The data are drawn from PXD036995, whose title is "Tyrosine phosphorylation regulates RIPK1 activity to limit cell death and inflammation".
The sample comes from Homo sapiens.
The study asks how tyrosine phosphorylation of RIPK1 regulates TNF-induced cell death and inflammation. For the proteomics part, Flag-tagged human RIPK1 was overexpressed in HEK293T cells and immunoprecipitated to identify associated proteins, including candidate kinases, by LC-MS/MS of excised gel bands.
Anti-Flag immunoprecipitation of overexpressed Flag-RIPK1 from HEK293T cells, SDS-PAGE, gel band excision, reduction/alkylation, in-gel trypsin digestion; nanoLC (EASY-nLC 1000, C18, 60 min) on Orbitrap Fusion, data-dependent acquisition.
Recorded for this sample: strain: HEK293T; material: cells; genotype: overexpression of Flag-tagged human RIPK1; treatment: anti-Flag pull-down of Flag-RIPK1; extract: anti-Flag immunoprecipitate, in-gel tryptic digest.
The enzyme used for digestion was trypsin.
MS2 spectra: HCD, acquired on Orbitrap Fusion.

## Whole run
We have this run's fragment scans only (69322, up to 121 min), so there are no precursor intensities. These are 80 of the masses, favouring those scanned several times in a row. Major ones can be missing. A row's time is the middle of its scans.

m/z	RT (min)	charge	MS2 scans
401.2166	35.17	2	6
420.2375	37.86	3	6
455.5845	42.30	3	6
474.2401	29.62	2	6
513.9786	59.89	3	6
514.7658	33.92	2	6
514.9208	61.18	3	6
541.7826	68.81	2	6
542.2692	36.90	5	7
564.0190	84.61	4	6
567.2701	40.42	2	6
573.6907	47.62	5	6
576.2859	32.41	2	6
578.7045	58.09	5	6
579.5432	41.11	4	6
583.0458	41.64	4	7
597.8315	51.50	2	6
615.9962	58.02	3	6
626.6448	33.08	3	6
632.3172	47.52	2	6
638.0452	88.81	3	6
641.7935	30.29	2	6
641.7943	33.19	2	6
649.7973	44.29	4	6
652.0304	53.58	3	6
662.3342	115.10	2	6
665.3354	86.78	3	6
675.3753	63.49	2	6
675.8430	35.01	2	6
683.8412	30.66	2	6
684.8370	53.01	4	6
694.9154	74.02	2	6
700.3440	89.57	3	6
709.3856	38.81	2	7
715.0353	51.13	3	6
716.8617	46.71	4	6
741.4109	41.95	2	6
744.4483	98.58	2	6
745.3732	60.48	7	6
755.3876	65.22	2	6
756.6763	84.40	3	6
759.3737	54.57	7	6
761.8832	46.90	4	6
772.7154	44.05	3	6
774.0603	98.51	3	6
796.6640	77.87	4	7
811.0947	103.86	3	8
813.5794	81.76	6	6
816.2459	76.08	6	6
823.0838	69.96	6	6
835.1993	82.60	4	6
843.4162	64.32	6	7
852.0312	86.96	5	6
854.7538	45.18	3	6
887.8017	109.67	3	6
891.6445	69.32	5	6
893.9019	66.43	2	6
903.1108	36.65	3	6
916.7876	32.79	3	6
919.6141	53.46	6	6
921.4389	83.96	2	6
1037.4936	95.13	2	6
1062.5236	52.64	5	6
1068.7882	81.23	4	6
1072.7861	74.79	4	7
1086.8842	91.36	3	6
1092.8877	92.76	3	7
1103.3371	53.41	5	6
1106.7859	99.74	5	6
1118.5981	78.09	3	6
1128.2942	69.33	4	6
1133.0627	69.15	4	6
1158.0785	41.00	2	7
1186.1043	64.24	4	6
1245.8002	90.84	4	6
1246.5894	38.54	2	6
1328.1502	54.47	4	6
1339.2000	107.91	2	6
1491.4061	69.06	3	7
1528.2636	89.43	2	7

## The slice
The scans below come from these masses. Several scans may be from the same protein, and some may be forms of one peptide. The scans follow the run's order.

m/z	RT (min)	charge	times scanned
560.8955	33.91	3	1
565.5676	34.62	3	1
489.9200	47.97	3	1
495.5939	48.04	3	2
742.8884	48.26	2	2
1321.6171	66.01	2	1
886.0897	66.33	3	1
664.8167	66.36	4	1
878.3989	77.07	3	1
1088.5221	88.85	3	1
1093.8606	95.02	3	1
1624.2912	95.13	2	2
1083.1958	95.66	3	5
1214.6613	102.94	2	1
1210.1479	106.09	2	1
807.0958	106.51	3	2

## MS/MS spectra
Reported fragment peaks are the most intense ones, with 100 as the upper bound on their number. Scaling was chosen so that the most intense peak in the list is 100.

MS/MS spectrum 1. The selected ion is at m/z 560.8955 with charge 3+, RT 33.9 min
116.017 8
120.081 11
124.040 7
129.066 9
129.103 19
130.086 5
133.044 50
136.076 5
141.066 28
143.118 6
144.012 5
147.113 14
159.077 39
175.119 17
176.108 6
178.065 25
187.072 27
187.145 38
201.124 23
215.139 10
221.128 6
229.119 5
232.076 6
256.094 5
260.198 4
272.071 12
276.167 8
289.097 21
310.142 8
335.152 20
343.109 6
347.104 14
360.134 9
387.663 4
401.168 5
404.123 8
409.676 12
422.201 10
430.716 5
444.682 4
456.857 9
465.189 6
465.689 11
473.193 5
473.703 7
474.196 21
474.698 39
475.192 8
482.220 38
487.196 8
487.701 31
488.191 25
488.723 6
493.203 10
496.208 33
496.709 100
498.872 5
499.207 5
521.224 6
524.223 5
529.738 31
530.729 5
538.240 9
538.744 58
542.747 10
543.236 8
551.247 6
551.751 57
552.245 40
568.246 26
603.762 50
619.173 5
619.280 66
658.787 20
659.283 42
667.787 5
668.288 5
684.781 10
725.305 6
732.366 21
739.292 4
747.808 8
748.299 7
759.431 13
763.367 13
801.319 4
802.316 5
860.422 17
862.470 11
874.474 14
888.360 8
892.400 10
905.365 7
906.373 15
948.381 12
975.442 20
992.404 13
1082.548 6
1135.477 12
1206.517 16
Possible sequences:
- GEC[Carbamidomethyl]QAC[Carbamidomethyl]DQLHFC[Carbamidomethyl]R [almost certain, 99%]
Assignments: 120.081: imm(F), 133.044: imm(C(cam)), 159.077: a2+, 175.119: y1+, 187.072: b2+, 310.142: y4++, 335.152: y2+, 347.104: b3+, 360.134: internal-C[Carbamidomethyl]QA, 404.123: internal-C[Carbamidomethyl]DQ, 422.201: y6-NH3++, 430.716: y6++, 465.189: y3-NH3+, 482.220: y3+, 498.872: y11+++, 499.207: y11+++ isotope, 568.246: y8++, 603.762: y9++, 619.280: y4+, 658.787: y10-H2O++, 659.283: y10-NH3++, 667.787: y10++, 668.288: y10++ isotope, 732.366: y5+, 739.292: y11-NH3++, 747.808: y11++, 860.422: y6+, 975.442: y7+, 1135.477: y8+, 1206.517: y9+

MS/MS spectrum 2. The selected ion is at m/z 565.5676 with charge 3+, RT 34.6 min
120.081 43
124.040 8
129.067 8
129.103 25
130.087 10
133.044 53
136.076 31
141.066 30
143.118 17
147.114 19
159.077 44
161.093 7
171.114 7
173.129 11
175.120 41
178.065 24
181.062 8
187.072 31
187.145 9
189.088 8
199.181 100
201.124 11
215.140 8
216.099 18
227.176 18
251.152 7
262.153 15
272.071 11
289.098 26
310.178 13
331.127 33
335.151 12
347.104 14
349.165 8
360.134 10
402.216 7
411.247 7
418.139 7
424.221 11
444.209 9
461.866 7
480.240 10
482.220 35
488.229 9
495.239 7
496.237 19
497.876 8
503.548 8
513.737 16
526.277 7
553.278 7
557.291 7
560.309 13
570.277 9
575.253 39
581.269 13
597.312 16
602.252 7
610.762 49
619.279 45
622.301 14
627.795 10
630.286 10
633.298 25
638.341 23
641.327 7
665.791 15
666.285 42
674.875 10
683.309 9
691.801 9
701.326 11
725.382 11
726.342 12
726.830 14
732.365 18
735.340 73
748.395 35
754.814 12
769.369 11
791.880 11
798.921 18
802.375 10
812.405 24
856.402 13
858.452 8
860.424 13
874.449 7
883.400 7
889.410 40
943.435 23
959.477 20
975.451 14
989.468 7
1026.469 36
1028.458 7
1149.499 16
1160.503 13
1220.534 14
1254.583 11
Against scan 1, this peptide measures about 14.02 Da heavier. The peaks in common include scan 1's b3+, y1+, y2+, y3+, y4+, y5+, y6+ and y7+. Moved by the same mass, divided by the ion's charge: that scan's y8+ to 1149.499, y8++ to 575.253, y9+ to 1220.534, y11++ to 754.814, y11+++ to 503.548.
Possible sequences:
- GEC[Carbamidomethyl]QAC[Propionamide]DQLHFC[Carbamidomethyl]R [highly likely, 90%]
Assignments: 120.081: imm(F), 133.044: imm(C(cam)), 159.077: a2+, 175.120: y1+, 187.072: b2+, 335.151: y2+, 347.104: b3+, 360.134: internal-C[Carbamidomethyl]QA, 418.139: internal-EC[Carbamidomethyl]Q, 482.220: y3+, 488.229: y7++, 503.548: y11+++, 526.277: internal-QLHF, 575.253: y8++, 602.252: y4-NH3+, 619.279: y4+, 665.791: y10-H2O++, 666.285: y10-NH3++, 732.365: y5+, 754.814: y11++, 860.424: y6+, 975.451: y7+, 1149.499: y8+, 1220.534: y9+

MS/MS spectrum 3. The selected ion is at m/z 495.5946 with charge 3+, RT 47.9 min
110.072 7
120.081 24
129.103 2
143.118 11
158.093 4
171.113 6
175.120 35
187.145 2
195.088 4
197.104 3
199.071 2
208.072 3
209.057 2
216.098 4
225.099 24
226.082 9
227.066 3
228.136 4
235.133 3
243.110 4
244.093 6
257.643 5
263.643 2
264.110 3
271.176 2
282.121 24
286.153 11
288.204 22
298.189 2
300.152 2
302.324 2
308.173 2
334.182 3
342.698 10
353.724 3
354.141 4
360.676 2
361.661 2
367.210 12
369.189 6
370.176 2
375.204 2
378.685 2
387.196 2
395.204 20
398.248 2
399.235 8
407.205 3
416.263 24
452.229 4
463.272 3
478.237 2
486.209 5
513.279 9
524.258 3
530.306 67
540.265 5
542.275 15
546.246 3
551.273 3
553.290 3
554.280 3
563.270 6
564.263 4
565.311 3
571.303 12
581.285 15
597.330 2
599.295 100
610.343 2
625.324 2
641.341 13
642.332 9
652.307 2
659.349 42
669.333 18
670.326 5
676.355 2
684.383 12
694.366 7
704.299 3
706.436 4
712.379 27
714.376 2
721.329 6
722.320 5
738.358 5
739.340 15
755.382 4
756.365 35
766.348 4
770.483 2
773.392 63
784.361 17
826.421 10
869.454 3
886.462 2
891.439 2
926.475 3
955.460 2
Possible sequences:
- SHGLFGLNENQLR [almost certain, 99%]
Assignments: 110.072: imm(H), 120.081: imm(F), 143.118: internal-GL-CO, 158.093: y1-NH3+, 171.113: internal-GL, 175.120: y1+, 195.088: internal-HG, 197.104: a2+, 216.098: internal-NE-CO, 225.099: b2+, 226.082: internal-NE-H2O, 228.136: internal-LN, 243.110: internal-NQ, 244.093: internal-NE, 264.110: b3-H2O+, 271.176: y2-NH3+, 282.121: b3+, 288.204: y2+, 300.152: b6++, 308.173: internal-HGL, 367.210: a4+, 375.204: internal-GLFG, 378.685: y6-NH3++, 387.196: y6++, 395.204: b4+, 399.235: y3-NH3+, 416.263: y3+, 478.237: b9++, 513.279: y4-NH3+, 524.258: b5-H2O+, 530.306: y4+, 542.275: b5+, 571.303: a6+, 581.285: b6-H2O+, 599.295: b6+, 641.341: y5-H2O+, 659.349: y5+, 684.383: a7+, 694.366: b7-H2O+, 712.379: b7+, 755.382: y6-H2O+, 756.365: y6-NH3+, 773.392: y6+, 826.421: b8+, 869.454: y7-NH3+, 926.475: y8-NH3+, 955.460: b9+

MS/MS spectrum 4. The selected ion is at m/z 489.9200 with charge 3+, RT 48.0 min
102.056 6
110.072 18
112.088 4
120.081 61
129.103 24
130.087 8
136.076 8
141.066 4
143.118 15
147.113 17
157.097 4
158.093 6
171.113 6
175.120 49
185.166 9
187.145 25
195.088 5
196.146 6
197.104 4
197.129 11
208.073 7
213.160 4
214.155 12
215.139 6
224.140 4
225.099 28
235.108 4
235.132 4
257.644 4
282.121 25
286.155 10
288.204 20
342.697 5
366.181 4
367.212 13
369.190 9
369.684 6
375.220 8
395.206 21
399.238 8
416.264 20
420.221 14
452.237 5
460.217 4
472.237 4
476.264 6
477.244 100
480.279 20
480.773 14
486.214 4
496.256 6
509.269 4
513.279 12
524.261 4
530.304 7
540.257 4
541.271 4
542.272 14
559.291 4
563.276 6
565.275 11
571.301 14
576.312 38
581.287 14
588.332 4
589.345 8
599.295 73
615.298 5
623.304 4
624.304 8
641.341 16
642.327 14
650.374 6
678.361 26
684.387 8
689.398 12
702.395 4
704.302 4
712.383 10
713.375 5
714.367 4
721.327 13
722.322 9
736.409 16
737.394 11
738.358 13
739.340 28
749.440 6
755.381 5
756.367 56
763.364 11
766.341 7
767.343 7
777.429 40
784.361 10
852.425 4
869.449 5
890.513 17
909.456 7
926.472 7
Compared with scan 3, this peptide measures about 17.02 Da lighter. Shared peaks include that scan's b3+, b4+, b5+, b6+, b7+, y1+, y2+ and y3+. Shifted by that mass: scan 3's y4+ to 513.279, y5+ to 642.327, y6+ to 756.367.
Possible sequences:
- SHGLFGLNEN[Ammonia-loss]QLR [more likely than not, 65%]
- SHGLFGLN[Ammonia-loss]ENQLR [less likely, 5%]
- none of these [less likely, 30%]
Assignments under the best match: 102.056: imm(E), 110.072: imm(H), 112.088: imm(R-NH3), 120.081: imm(F), 143.118: internal-GL-CO, 158.093: y1-NH3+, 171.113: internal-GL, 175.120: y1+, 195.088: internal-HG, 197.104: a2+, 225.099: b2+, 282.121: b3+, 288.204: y2+, 367.212: a4+, 369.684: y6-H2O++, 395.206: b4+, 399.238: y3-NH3+, 416.264: y3+, 496.256: y4-NH3+, 513.279: y4+, 524.261: b5-H2O+, 542.272: b5+, 571.301: a6+, 581.287: b6-H2O+, 599.295: b6+, 642.327: y5+, 684.387: a7+, 712.383: b7+, 738.358: y6-H2O+, 739.340: y6-NH3+, 756.367: y6+, 852.425: y7-NH3+, 869.449: y7+, 926.472: y8+

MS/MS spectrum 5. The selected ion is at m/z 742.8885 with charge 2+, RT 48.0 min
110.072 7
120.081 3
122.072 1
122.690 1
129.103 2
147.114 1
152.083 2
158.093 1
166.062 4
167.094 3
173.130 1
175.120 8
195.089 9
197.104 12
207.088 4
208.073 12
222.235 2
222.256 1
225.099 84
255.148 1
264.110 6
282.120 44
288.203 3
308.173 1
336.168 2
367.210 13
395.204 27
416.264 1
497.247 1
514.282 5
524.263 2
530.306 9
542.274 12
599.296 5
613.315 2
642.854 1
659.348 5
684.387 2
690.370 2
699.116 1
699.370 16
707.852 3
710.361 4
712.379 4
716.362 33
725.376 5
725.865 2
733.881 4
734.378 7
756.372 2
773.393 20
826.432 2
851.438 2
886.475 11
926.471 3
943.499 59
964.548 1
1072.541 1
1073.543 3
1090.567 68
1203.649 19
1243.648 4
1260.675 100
The same neutral mass as scan 3, in a different charge state and at about the same time. Shared peaks include scan 3's b6+, b7+, y1+, y2+, y3+, y4+, y5+ and y6+.
Possible sequences:
- SHGLFGLNENQLR [almost certain, 99%]
Assignments: 110.072: imm(H), 120.081: imm(F), 158.093: y1-NH3+, 167.094: internal-HG-CO, 175.120: y1+, 195.089: internal-HG, 197.104: a2+, 207.088: b2-H2O+, 225.099: b2+, 264.110: b3-H2O+, 282.120: b3+, 288.203: y2+, 308.173: internal-HGL, 367.210: a4+, 395.204: b4+, 416.264: y3+, 514.282: a5+, 524.263: b5-H2O+, 530.306: y4+, 542.274: b5+, 599.296: b6+, 659.348: y5+, 684.387: a7+, 690.370: y12-H2O++, 699.370: y12++, 712.379: b7+, 733.881: precursor-H2O++, 734.378: precursor-NH3++, 756.372: y6-NH3+, 773.393: y6+, 886.475: y7+, 926.471: y8-NH3+, 943.499: y8+, 1073.543: y9-NH3+, 1090.567: y9+, 1203.649: y10+, 1243.648: y11-NH3+, 1260.675: y11+

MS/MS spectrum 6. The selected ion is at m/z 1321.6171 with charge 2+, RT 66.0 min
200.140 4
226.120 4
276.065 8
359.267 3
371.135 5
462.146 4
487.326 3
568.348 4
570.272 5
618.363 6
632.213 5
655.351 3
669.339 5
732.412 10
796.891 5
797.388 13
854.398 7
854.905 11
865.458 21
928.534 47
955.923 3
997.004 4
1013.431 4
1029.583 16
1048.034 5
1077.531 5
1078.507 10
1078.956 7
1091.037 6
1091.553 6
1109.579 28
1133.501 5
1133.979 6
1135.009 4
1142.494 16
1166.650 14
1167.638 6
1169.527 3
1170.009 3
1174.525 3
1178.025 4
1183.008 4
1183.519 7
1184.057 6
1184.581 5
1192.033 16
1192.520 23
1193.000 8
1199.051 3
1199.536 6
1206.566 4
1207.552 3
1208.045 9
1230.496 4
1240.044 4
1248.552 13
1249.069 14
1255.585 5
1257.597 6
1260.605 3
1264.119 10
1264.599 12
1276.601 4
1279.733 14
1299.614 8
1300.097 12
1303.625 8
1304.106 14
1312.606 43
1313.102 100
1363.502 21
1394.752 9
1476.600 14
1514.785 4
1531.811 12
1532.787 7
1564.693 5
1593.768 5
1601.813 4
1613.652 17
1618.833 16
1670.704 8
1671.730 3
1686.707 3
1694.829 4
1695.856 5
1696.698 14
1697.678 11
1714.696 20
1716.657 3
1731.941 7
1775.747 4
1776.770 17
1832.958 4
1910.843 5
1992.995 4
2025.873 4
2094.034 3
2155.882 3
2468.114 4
Possible sequences:
- DC[Carbamidomethyl]WSTC[Carbamidomethyl]TLSHDIHTPVNMQVLK [almost certain, 99%]
Assignments: 276.065: b2+, 359.267: y3+, 462.146: b3+, 487.326: y4+, 570.272: internal-PVNMQ, 618.363: y5+, 632.213: b5-H2O+, 669.339: internal-PVNMQV, 732.412: y6+, 928.534: y8+, 955.923: b16++, 997.004: y17++, 1029.583: y9+, 1091.037: y19++, 1133.979: b19-NH3++, 1142.494: b19++, 1166.650: y10+, 1183.008: b20-H2O++, 1183.519: b20-NH3++, 1192.033: b20++, 1240.044: b21-NH3++, 1248.552: b21++, 1255.585: y21-NH3++, 1264.119: y21++, 1279.733: y11+, 1312.606: precursor-H2O++, 1313.102: precursor-NH3++, 1363.502: b11+, 1394.752: y12+, 1476.600: b12+, 1514.785: y13-NH3+, 1531.811: y13+, 1601.813: y14-NH3+, 1613.652: b13+, 1618.833: y14+, 1686.707: a14+, 1696.698: b14-H2O+, 1714.696: b14+, 1731.941: y15+, 1832.958: y16+, 1910.843: b16+, 1992.995: y17+, 2094.034: y18+, 2155.882: b18+

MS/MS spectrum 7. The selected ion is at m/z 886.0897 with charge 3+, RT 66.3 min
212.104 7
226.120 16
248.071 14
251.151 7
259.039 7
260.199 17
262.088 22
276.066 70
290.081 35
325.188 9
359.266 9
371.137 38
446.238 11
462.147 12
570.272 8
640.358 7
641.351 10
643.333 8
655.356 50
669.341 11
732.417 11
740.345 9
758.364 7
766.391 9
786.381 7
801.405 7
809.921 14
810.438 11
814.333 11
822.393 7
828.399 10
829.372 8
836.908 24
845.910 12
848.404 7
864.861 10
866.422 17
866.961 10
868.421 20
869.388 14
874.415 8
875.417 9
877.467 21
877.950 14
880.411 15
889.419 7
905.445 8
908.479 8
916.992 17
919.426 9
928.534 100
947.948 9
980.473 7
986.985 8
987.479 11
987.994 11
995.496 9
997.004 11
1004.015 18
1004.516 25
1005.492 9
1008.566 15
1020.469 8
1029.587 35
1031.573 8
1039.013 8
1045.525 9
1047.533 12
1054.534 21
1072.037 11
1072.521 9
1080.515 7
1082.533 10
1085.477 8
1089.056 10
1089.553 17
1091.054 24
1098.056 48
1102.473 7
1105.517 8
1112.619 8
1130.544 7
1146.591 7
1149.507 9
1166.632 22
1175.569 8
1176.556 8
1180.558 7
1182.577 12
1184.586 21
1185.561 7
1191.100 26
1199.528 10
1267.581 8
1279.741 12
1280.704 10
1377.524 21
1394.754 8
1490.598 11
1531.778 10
Against scan 6, the neutral mass is about 14.03 Da heavier. Recurring here: scan 6's y3+, y6+, y8+, y9+, y10+, y11+, y12+ and y13+. Shifted by that mass, divided by the ion's charge: scan 6's b11+ to 1377.524, b12+ to 1490.598, b19++ to 1149.507, y17++ to 1004.015, y19++ to 1098.056.
Possible sequences:
- DC[Carbamidomethyl]WSTC[Propionamide]TLSHDIHTPVNMQVLK [highly likely, 90%]
Assignments: 248.071: a2+, 251.151: internal-IH, 260.199: y2+, 276.066: b2+, 359.266: y3+, 462.147: b3+, 570.272: internal-PVNMQ, 640.358: y11++, 669.341: internal-PVNMQV, 732.417: y6+, 766.391: y13++, 801.405: y14-NH3++, 809.921: y14++, 814.333: b13++, 864.861: b14++, 880.411: precursor-NH3+++, 908.479: y16-NH3++, 916.992: y16++, 928.534: y8+, 995.496: y17-NH3++, 1004.015: y17++, 1004.516: y17++ isotope, 1029.587: y9+, 1045.525: y18-H2O++, 1054.534: y18++, 1085.477: b18++, 1089.056: y19-H2O++, 1089.553: y19-NH3++, 1098.056: y19++, 1149.507: b19++, 1166.632: y10+, 1182.577: y20-NH3++, 1191.100: y20++, 1279.741: y11+, 1377.524: b11+, 1394.754: y12+, 1490.598: b12+, 1531.778: y13+

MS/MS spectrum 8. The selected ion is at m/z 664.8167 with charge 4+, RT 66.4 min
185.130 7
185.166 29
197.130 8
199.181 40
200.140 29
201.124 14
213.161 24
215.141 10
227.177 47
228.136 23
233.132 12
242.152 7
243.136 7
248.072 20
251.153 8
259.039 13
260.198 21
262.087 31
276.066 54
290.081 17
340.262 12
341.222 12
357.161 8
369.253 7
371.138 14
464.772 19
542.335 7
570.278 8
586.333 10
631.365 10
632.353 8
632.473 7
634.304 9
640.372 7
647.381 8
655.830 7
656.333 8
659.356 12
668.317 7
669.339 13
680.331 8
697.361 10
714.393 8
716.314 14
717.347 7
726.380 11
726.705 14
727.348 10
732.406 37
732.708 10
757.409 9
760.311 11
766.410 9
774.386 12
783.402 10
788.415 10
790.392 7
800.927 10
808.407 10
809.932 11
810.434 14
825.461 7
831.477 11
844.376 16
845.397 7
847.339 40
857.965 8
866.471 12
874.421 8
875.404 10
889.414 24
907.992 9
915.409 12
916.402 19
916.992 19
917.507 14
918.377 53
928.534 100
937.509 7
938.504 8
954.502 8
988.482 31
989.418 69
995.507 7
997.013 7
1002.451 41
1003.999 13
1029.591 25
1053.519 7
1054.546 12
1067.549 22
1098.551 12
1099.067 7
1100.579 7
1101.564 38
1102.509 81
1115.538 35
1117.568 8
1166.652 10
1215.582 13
The same neutral mass as scan 7, in a different charge state and at about the same time. Shared peaks include that scan's y8+, y9+, y10+, y11++, y14++, y16++, y17++ and y18++.
Possible sequences:
- DC[Carbamidomethyl]WSTC[Propionamide]TLSHDIHTPVNMQVLK [highly likely, 85%]
- none of these [less likely, 15%]
Assignments: 248.072: a2+, 260.198: y2+, 276.066: b2+, 341.222: internal-QVL, 464.772: y8++, 631.365: y11-H2O++, 640.372: y11++, 669.339: internal-PVNMQV, 732.406: y6+, 757.409: y13-H2O++, 766.410: y13++, 800.927: y14-H2O++, 809.932: y14++, 810.434: y14++ isotope, 831.477: y7+, 857.965: y15-NH3++, 866.471: y15++, 907.992: y16-H2O++, 916.992: y16++, 928.534: y8+, 995.507: y17-NH3++, 1003.999: y17++, 1029.591: y9+, 1054.546: y18++, 1166.652: y10+

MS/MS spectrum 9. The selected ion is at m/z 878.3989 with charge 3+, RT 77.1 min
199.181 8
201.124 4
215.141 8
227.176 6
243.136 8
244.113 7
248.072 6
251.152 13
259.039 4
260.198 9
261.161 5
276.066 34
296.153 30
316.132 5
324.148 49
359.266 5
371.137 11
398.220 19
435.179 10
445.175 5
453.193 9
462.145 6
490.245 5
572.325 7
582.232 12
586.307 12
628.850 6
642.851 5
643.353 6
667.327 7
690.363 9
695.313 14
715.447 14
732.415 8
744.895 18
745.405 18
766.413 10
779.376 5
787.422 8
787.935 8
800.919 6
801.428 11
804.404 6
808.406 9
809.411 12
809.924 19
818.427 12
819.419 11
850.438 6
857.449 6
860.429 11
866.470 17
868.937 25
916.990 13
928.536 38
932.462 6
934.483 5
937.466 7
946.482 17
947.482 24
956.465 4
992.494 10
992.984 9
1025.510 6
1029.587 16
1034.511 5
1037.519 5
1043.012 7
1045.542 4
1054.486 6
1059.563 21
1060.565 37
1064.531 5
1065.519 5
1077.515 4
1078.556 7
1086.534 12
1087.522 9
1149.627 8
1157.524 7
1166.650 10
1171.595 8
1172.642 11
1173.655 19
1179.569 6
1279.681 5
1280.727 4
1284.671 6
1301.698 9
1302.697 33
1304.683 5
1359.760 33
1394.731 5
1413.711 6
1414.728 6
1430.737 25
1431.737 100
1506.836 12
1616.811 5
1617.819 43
Relative to scan 6, this peptide measures about 9.04 Da lighter. Shared peaks include scan 6's b2+, b3+, y3+, y6+, y8+, y9+, y10+ and y12+. Moved by the same mass, divided by the ion's charge: that scan's y17++ to 992.494, y19++ to 1086.534.
Possible sequences:
- DC[Carbamidomethyl]WSTC[Trioxidation]TLSHDIHTPVNMQVLK [highly likely, 90%]
Assignments: 248.072: a2+, 260.198: y2+, 276.066: b2+, 359.266: y3+, 462.145: b3+, 732.415: y6+, 766.413: y13++, 800.919: y14-H2O++, 801.428: y14-NH3++, 809.924: y14++, 857.449: y15-H2O++, 866.470: y15++, 916.990: y16++, 928.536: y8+, 992.494: y17++, 1029.587: y9+, 1034.511: y18-NH3++, 1043.012: y18++, 1077.515: y19-H2O++, 1086.534: y19++, 1149.627: y10-NH3+, 1166.650: y10+, 1179.569: y20++, 1394.731: y12+

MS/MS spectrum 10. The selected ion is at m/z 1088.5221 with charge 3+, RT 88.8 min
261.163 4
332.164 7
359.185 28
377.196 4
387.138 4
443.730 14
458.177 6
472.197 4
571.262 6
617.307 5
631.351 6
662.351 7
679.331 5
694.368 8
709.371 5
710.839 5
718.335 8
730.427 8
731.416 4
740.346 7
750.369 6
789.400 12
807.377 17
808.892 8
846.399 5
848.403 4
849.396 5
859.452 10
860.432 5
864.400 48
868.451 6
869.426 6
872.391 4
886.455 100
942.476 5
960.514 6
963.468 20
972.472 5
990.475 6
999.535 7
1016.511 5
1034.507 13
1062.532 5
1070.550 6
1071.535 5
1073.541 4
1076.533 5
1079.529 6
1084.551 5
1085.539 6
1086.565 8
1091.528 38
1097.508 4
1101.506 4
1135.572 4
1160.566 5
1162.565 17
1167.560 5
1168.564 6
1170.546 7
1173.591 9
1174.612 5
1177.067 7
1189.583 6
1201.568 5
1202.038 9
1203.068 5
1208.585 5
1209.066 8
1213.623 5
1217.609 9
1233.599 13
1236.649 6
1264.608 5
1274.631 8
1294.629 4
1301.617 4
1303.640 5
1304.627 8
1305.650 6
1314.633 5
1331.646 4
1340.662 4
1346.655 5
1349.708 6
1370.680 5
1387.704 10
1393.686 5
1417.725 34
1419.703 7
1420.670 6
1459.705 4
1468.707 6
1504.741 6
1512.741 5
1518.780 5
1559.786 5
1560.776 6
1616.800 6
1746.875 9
Possible sequences:
- FLLQEVETQEGLGDAEAEAAAGAVGGGGTSAW[Oxidation]R [more likely than not, 70%]
- none of these [less likely, 30%]
Assignments: 261.163: b2+, 359.185: y2-H2O+, 377.196: y2+, 617.307: y14++, 631.351: b5+, 730.427: b6+, 807.377: y8+, 846.399: y9-H2O+, 859.452: b7+, 864.400: y9+, 942.476: b8-H2O+, 960.514: b8+, 963.468: y10+, 1016.511: y11-H2O+, 1034.507: y11+, 1070.550: b9-H2O+, 1071.535: b9-NH3+, 1091.528: y12+, 1162.565: y13+, 1203.068: y26++, 1217.609: b10+, 1233.599: y14+, 1274.631: b11+, 1304.627: y15+, 1370.680: b12-NH3+, 1387.704: b12+, 1504.741: y17+, 1559.786: b14+

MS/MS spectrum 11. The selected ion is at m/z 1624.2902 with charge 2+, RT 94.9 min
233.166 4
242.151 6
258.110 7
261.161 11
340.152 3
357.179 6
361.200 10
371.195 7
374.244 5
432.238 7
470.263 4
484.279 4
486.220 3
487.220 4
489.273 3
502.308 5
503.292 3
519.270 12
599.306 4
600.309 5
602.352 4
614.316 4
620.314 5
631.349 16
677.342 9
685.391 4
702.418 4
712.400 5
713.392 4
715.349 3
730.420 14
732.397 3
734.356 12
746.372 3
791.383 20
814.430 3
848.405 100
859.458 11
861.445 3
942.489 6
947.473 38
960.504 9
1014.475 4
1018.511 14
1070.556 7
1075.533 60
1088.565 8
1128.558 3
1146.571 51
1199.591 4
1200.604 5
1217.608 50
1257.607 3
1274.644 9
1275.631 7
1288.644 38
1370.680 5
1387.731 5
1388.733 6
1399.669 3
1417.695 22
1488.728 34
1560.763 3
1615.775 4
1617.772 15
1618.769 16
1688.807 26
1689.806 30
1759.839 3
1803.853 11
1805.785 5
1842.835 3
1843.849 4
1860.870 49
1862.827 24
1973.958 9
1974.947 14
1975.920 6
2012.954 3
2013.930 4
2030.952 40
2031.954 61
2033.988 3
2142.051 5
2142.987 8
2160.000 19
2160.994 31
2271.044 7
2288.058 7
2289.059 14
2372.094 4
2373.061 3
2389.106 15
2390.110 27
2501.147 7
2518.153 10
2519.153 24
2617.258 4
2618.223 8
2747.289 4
Possible sequences:
- FLLQEVETQEGLGDAEAEAAAGAVGGGGTSAWR [almost certain, 99%]
Assignments: 233.166: a2+, 242.151: internal-LQ, 258.110: internal-QE, 261.161: b2+, 357.179: internal-QEV, 361.200: y2+, 371.195: internal-LQE, 374.244: b3+, 432.238: y3+, 470.263: internal-LQEV, 484.279: internal-LLQE, 486.220: internal-QEVE, 502.308: b4+, 519.270: y4+, 614.316: b5-NH3+, 620.314: y5+, 631.349: b5+, 677.342: y6+, 702.418: a6+, 712.400: b6-H2O+, 713.392: b6-NH3+, 730.420: b6+, 734.356: y7+, 791.383: y8+, 848.405: y9+, 859.458: b7+, 942.489: b8-H2O+, 947.473: y10+, 960.504: b8+, 1018.511: y11+, 1070.556: b9-H2O+, 1075.533: y12+, 1088.565: b9+, 1128.558: y13-H2O+, 1146.571: y13+, 1199.591: b10-H2O+, 1200.604: b10-H2O+ isotope, 1217.608: b10+, 1257.607: b11-NH3+, 1274.644: b11+, 1288.644: y15+, 1370.680: b12-NH3+, 1387.731: b12+, 1388.733: b12+ isotope, 1399.669: y16-H2O+, 1417.695: y16+, 1488.728: y17+, 1615.775: precursor-NH3++, 1617.772: y18+, 1618.769: y18+ isotope, 1688.807: y19+, 1689.806: y19+ isotope, 1759.839: b16+, 1803.853: y20+, 1842.835: y21-H2O+, 1843.849: y21-NH3+, 1860.870: y21+, 1973.958: y22+, 1974.947: y22+ isotope, 2012.954: b19-H2O+, 2013.930: b19-NH3+, 2030.952: b19+, 2031.954: b19+ isotope, 2142.987: y24-NH3+, 2160.000: y24+, 2160.994: y24+ isotope, 2271.044: y25-NH3+, 2288.058: y25+, 2289.059: y25+ isotope, 2372.094: y26-NH3+, 2389.106: y26+, 2390.110: y26+ isotope, 2501.147: y27-NH3+, 2518.153: y27+, 2519.153: y27+ isotope, 2617.258: y28+

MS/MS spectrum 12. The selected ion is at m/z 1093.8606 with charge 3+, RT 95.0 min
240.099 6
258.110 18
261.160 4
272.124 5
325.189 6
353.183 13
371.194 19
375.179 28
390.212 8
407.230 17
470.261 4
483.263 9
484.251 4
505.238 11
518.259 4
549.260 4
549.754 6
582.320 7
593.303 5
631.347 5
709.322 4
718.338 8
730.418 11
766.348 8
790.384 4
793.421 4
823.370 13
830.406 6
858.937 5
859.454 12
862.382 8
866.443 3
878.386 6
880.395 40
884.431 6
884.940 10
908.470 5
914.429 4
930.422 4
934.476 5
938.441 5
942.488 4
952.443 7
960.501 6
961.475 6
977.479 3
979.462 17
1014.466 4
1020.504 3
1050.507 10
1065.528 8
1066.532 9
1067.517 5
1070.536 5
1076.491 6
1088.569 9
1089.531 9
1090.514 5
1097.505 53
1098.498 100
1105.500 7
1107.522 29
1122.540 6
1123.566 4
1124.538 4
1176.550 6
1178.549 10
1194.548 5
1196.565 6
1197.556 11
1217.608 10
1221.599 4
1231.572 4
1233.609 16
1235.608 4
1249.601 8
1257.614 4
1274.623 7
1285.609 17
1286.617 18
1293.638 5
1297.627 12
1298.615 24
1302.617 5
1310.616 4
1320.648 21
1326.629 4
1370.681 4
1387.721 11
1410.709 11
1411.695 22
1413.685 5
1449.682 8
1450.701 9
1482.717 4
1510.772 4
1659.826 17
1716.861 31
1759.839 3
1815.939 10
Against scan 11, the neutral mass is about 31.99 Da heavier. Shared peaks include that scan's b6+, b7+, b8+, b9+, b10+, b11+, b12+ and b16+. Shifted by that mass: scan 11's y6+ to 709.322, y7+ to 766.348, y8+ to 823.370, y9+ to 880.395, y10+ to 979.462.
Possible sequences:
- FLLQEVETQEGLGDAEAEAAAGAVGGGGTSAW[Dioxidation]R [more likely than not, 80%]
- none of these [less likely, 20%]
Assignments: 261.160: b2+, 272.124: internal-AEA, 353.183: internal-LQE-H2O, 371.194: internal-LQE, 375.179: y2-H2O+, 470.261: internal-LQEV, 631.347: b5+, 709.322: y6+, 730.418: b6+, 766.348: y7+, 823.370: y8+, 859.454: b7+, 862.382: y9-H2O+, 880.395: y9+, 942.488: b8-H2O+, 960.501: b8+, 979.462: y10+, 1050.507: y11+, 1070.536: b9-H2O+, 1088.569: b9+, 1107.522: y12+, 1178.549: y13+, 1217.608: b10+, 1231.572: y14-H2O+, 1249.601: y14+, 1257.614: b11-NH3+, 1274.623: b11+, 1302.617: y15-H2O+, 1320.648: y15+, 1370.681: b12-NH3+, 1387.721: b12+, 1449.682: y16+, 1759.839: b16+

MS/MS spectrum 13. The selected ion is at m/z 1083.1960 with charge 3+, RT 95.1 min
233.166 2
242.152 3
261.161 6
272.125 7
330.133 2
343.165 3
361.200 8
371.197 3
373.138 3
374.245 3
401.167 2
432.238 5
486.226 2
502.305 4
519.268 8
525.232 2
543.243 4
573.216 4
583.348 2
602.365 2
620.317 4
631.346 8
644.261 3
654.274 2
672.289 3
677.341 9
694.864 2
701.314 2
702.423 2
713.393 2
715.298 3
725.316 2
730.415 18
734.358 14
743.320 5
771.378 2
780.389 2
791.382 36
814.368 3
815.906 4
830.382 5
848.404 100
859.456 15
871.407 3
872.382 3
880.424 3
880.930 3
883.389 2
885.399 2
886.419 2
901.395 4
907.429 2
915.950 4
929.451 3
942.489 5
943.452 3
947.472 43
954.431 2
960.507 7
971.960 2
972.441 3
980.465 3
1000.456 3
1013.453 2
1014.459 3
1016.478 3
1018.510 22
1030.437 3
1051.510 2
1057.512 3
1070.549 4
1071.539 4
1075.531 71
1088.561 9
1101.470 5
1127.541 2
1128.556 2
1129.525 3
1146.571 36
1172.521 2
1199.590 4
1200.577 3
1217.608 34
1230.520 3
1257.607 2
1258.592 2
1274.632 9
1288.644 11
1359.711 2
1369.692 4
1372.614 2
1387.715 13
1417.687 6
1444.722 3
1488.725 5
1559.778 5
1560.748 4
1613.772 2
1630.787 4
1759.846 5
Same neutral mass as scan 11, at another charge and at about the same time. Recurring here: that scan's y9+, y10+, y11+, y12+, y13+, y15+, y16+ and y17+.
Possible sequences:
- FLLQEVETQEGLGDAEAEAAAGAVGGGGTSAWR [almost certain, 99%]
Assignments: 233.166: a2+, 242.152: internal-LQ, 261.161: b2+, 272.125: internal-AEA, 330.133: internal-EAE, 343.165: internal-GLGD, 361.200: y2+, 371.197: internal-LQE, 373.138: internal-GDAE, 374.245: b3+, 401.167: internal-AEAE, 432.238: y3+, 502.305: b4+, 519.268: y4+, 620.317: y5+, 631.346: b5+, 677.341: y6+, 702.423: a6+, 713.393: b6-NH3+, 730.415: b6+, 734.358: y7+, 791.382: y8+, 848.404: y9+, 859.456: b7+, 942.489: b8-H2O+, 947.472: y10+, 960.507: b8+, 1018.510: y11+, 1057.512: y12-H2O+, 1070.549: b9-H2O+, 1071.539: b9-NH3+, 1075.531: y12+, 1088.561: b9+, 1128.556: y13-H2O+, 1146.571: y13+, 1199.590: b10-H2O+, 1200.577: b10-NH3+, 1217.608: b10+, 1257.607: b11-NH3+, 1274.632: b11+, 1288.644: y15+, 1359.711: a12+, 1369.692: b12-H2O+, 1387.715: b12+, 1417.687: y16+, 1488.725: y17+, 1613.772: b15-NH3+, 1630.787: b15+, 1759.846: b16+

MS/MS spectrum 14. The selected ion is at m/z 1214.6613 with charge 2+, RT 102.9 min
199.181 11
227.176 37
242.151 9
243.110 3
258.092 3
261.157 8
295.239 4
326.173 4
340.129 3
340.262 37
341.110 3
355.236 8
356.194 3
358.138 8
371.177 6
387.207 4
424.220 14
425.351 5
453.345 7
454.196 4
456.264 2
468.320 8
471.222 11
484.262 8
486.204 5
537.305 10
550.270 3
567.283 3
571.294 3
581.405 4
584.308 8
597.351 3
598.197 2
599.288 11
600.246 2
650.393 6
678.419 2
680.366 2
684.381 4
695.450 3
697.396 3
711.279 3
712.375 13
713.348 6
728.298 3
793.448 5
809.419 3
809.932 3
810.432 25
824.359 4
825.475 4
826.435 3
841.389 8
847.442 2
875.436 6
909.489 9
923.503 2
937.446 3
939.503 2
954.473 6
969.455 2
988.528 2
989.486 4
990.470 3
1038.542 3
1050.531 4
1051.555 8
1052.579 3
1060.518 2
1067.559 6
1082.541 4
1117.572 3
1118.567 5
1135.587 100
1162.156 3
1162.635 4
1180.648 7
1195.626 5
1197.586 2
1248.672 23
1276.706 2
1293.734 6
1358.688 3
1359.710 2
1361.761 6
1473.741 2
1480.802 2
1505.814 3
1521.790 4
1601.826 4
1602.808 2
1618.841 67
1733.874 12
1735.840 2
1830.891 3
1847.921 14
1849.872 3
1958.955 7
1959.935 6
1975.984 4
Possible sequences:
- ILLLQNDPC[Carbamidomethyl]LLPEVC[Carbamidomethyl]LLYNK [almost certain, 99%]
Assignments: 199.181: a2+, 227.176: b2+, 242.151: internal-LQ, 243.110: internal-QN, 258.092: internal-PC[Carbamidomethyl], 261.157: y2+, 326.173: internal-PEV, 340.262: b3+, 355.236: internal-LLQ, 356.194: internal-LQN, 358.138: internal-QND, 371.177: internal-PC[Carbamidomethyl]L, 387.207: internal-C[Carbamidomethyl]LL, 424.220: y3+, 425.351: a4+, 453.345: b4+, 468.320: internal-LLLQ, 471.222: internal-LQND, 484.262: internal-PC[Carbamidomethyl]LL, 486.204: internal-DPC[Carbamidomethyl]L, 537.305: y4+, 550.270: internal-C[Carbamidomethyl]LLY, 581.405: b5+, 599.288: internal-PEVC[Carbamidomethyl]L, 650.393: y5+, 678.419: b6-NH3+, 695.450: b6+, 712.375: internal-PEVC[Carbamidomethyl]LL, 793.448: b7-NH3+, 809.932: y13++, 810.432: y6+, 909.489: y7+, 1038.542: y8+, 1050.531: b9-NH3+, 1067.559: b9+, 1117.572: y9-H2O+, 1118.567: y9-NH3+, 1135.587: y9+, 1162.635: b10-H2O+, 1180.648: b10+, 1248.672: y10+, 1276.706: b11-NH3+, 1293.734: b11+, 1361.761: y11+, 1521.790: y12+, 1601.826: y13-NH3+, 1618.841: y13+, 1733.874: y14+, 1830.891: y15-NH3+, 1847.921: y15+, 1958.955: y16-NH3+, 1975.984: y16+

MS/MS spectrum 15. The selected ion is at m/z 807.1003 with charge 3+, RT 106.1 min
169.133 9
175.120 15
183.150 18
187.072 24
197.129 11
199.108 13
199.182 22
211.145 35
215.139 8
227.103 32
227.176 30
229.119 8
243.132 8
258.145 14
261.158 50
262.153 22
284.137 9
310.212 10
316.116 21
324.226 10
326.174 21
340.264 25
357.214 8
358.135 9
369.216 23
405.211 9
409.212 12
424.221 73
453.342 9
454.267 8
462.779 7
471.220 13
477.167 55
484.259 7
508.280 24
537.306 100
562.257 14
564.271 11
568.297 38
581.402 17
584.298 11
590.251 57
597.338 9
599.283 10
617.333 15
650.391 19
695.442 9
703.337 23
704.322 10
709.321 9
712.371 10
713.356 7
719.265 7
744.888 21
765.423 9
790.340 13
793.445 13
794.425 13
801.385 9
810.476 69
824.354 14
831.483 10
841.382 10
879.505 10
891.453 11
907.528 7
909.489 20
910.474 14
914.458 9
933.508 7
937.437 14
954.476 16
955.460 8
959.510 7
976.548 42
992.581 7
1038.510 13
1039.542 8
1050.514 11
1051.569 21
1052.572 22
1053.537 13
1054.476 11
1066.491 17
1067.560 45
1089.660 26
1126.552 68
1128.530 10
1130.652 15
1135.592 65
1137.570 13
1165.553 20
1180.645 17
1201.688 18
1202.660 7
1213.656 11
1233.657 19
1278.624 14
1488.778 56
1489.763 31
Against scan 14, the neutral mass is about 9.03 Da lighter. The peaks in common include scan 14's b5+, b6+, b9+, b10+, y2+, y3+, y4+ and y5+. Shifted by that mass: that scan's y6+ to 801.385, y9+ to 1126.552.
Possible sequences:
- ILLLQNDPC[Carbamidomethyl]LLPEVC[Trioxidation]LLYNK [highly likely, 90%]
Assignments: 199.182: a2+, 227.176: b2+, 261.158: y2+, 326.174: internal-PEV, 340.264: b3+, 358.135: internal-QND, 424.221: y3+, 453.342: b4+, 471.220: internal-LQND, 477.167: internal-PEVC[Trioxidation], 484.259: internal-PC[Carbamidomethyl]LL, 537.306: y4+, 581.402: b5+, 590.251: internal-PEVC[Trioxidation]L, 650.391: y5+, 695.442: b6+, 703.337: internal-PEVC[Trioxidation]LL, 793.445: b7-NH3+, 801.385: y6+, 810.476: b7+, 907.528: b8+, 1067.560: b9+, 1126.552: y9+, 1180.645: b10+

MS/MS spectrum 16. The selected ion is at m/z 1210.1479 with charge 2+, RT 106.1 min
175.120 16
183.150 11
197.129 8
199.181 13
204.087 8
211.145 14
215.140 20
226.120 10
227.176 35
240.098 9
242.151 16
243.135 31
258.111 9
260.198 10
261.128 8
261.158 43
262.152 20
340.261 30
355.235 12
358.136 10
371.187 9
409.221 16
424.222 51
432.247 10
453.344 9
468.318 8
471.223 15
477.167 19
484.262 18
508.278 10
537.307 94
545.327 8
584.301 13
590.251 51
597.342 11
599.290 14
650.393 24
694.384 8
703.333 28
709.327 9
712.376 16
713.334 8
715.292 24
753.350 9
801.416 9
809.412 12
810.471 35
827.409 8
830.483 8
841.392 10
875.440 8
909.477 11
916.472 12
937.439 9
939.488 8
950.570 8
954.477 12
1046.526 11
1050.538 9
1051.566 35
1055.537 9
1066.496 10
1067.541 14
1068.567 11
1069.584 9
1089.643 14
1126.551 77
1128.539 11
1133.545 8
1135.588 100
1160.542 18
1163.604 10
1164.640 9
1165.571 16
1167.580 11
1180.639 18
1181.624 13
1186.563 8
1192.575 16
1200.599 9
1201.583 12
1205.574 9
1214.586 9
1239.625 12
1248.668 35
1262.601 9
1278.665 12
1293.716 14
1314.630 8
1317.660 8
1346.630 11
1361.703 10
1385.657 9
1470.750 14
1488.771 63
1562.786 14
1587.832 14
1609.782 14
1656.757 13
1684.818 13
The same neutral mass as scan 15, at another charge and at about the same time. Recurring here: scan 15's b7+, b9+, b10+, y2+, y3+, y4+, y5+ and y9+.
Possible sequences:
- ILLLQNDPC[Carbamidomethyl]LLPEVC[Trioxidation]LLYNK [highly likely, 85%]
- none of these [less likely, 15%]
Assignments: 199.181: a2+, 227.176: b2+, 261.158: y2+, 340.261: b3+, 355.235: internal-LLQ, 358.136: internal-QND, 424.222: y3+, 453.344: b4+, 468.318: internal-LLLQ, 471.223: internal-LQND, 477.167: internal-PEVC[Trioxidation], 484.262: internal-PC[Carbamidomethyl]LL, 537.307: y4+, 590.251: internal-PEVC[Trioxidation]L, 650.393: y5+, 703.333: internal-PEVC[Trioxidation]LL, 810.471: b7+, 1050.538: b9-NH3+, 1067.541: b9+, 1126.551: y9+, 1163.604: b10-NH3+, 1180.639: b10+, 1239.625: y10+, 1293.716: b11+, 1609.782: y13+

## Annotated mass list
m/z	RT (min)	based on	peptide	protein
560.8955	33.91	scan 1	GEC[Carbamidomethyl]QAC[Carbamidomethyl]DQLHFC[Carbamidomethyl]R	ZC3HAV1L
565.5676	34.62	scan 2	GEC[Carbamidomethyl]QAC[Propionamide]DQLHFC[Carbamidomethyl]R	ZC3HAV1L
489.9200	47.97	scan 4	SHGLFGLNEN[Ammonia-loss]QLR (uncertain)	ZC3HAV1L, if the peptide is right
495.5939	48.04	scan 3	SHGLFGLNENQLR	ZC3HAV1L
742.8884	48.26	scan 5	SHGLFGLNENQLR	ZC3HAV1L
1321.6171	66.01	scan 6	DC[Carbamidomethyl]WSTC[Carbamidomethyl]TLSHDIHTPVNMQVLK	ZC3HAV1L
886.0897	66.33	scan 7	DC[Carbamidomethyl]WSTC[Propionamide]TLSHDIHTPVNMQVLK	ZC3HAV1L
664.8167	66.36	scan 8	DC[Carbamidomethyl]WSTC[Propionamide]TLSHDIHTPVNMQVLK	ZC3HAV1L
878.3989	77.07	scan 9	DC[Carbamidomethyl]WSTC[Trioxidation]TLSHDIHTPVNMQVLK	ZC3HAV1L
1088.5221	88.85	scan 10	FLLQEVETQEGLGDAEAEAAAGAVGGGGTSAW[Oxidation]R (uncertain)	ZC3HAV1L, if the peptide is right
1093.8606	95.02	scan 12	FLLQEVETQEGLGDAEAEAAAGAVGGGGTSAW[Dioxidation]R (uncertain)	ZC3HAV1L, if the peptide is right
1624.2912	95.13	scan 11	FLLQEVETQEGLGDAEAEAAAGAVGGGGTSAWR	ZC3HAV1L
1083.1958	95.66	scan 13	FLLQEVETQEGLGDAEAEAAAGAVGGGGTSAWR	ZC3HAV1L
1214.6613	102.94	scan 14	ILLLQNDPC[Carbamidomethyl]LLPEVC[Carbamidomethyl]LLYNK	ZC3HAV1L
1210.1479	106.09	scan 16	ILLLQNDPC[Carbamidomethyl]LLPEVC[Trioxidation]LLYNK	ZC3HAV1L
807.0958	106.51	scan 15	ILLLQNDPC[Carbamidomethyl]LLPEVC[Trioxidation]LLYNK	ZC3HAV1L

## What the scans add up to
- Scans 1, 2, 3, 5, 6, 7, 8, 9, 11, 13, 14, 15 and 16: 5 peptides of Zinc finger CCCH-type antiviral protein 1-like (ZC3HAV1L, Q96H79). These scans cover residues 49-81, 97-109 and 120-174 of its 300 residues. Scans 4, 10 and 12 may belong here too.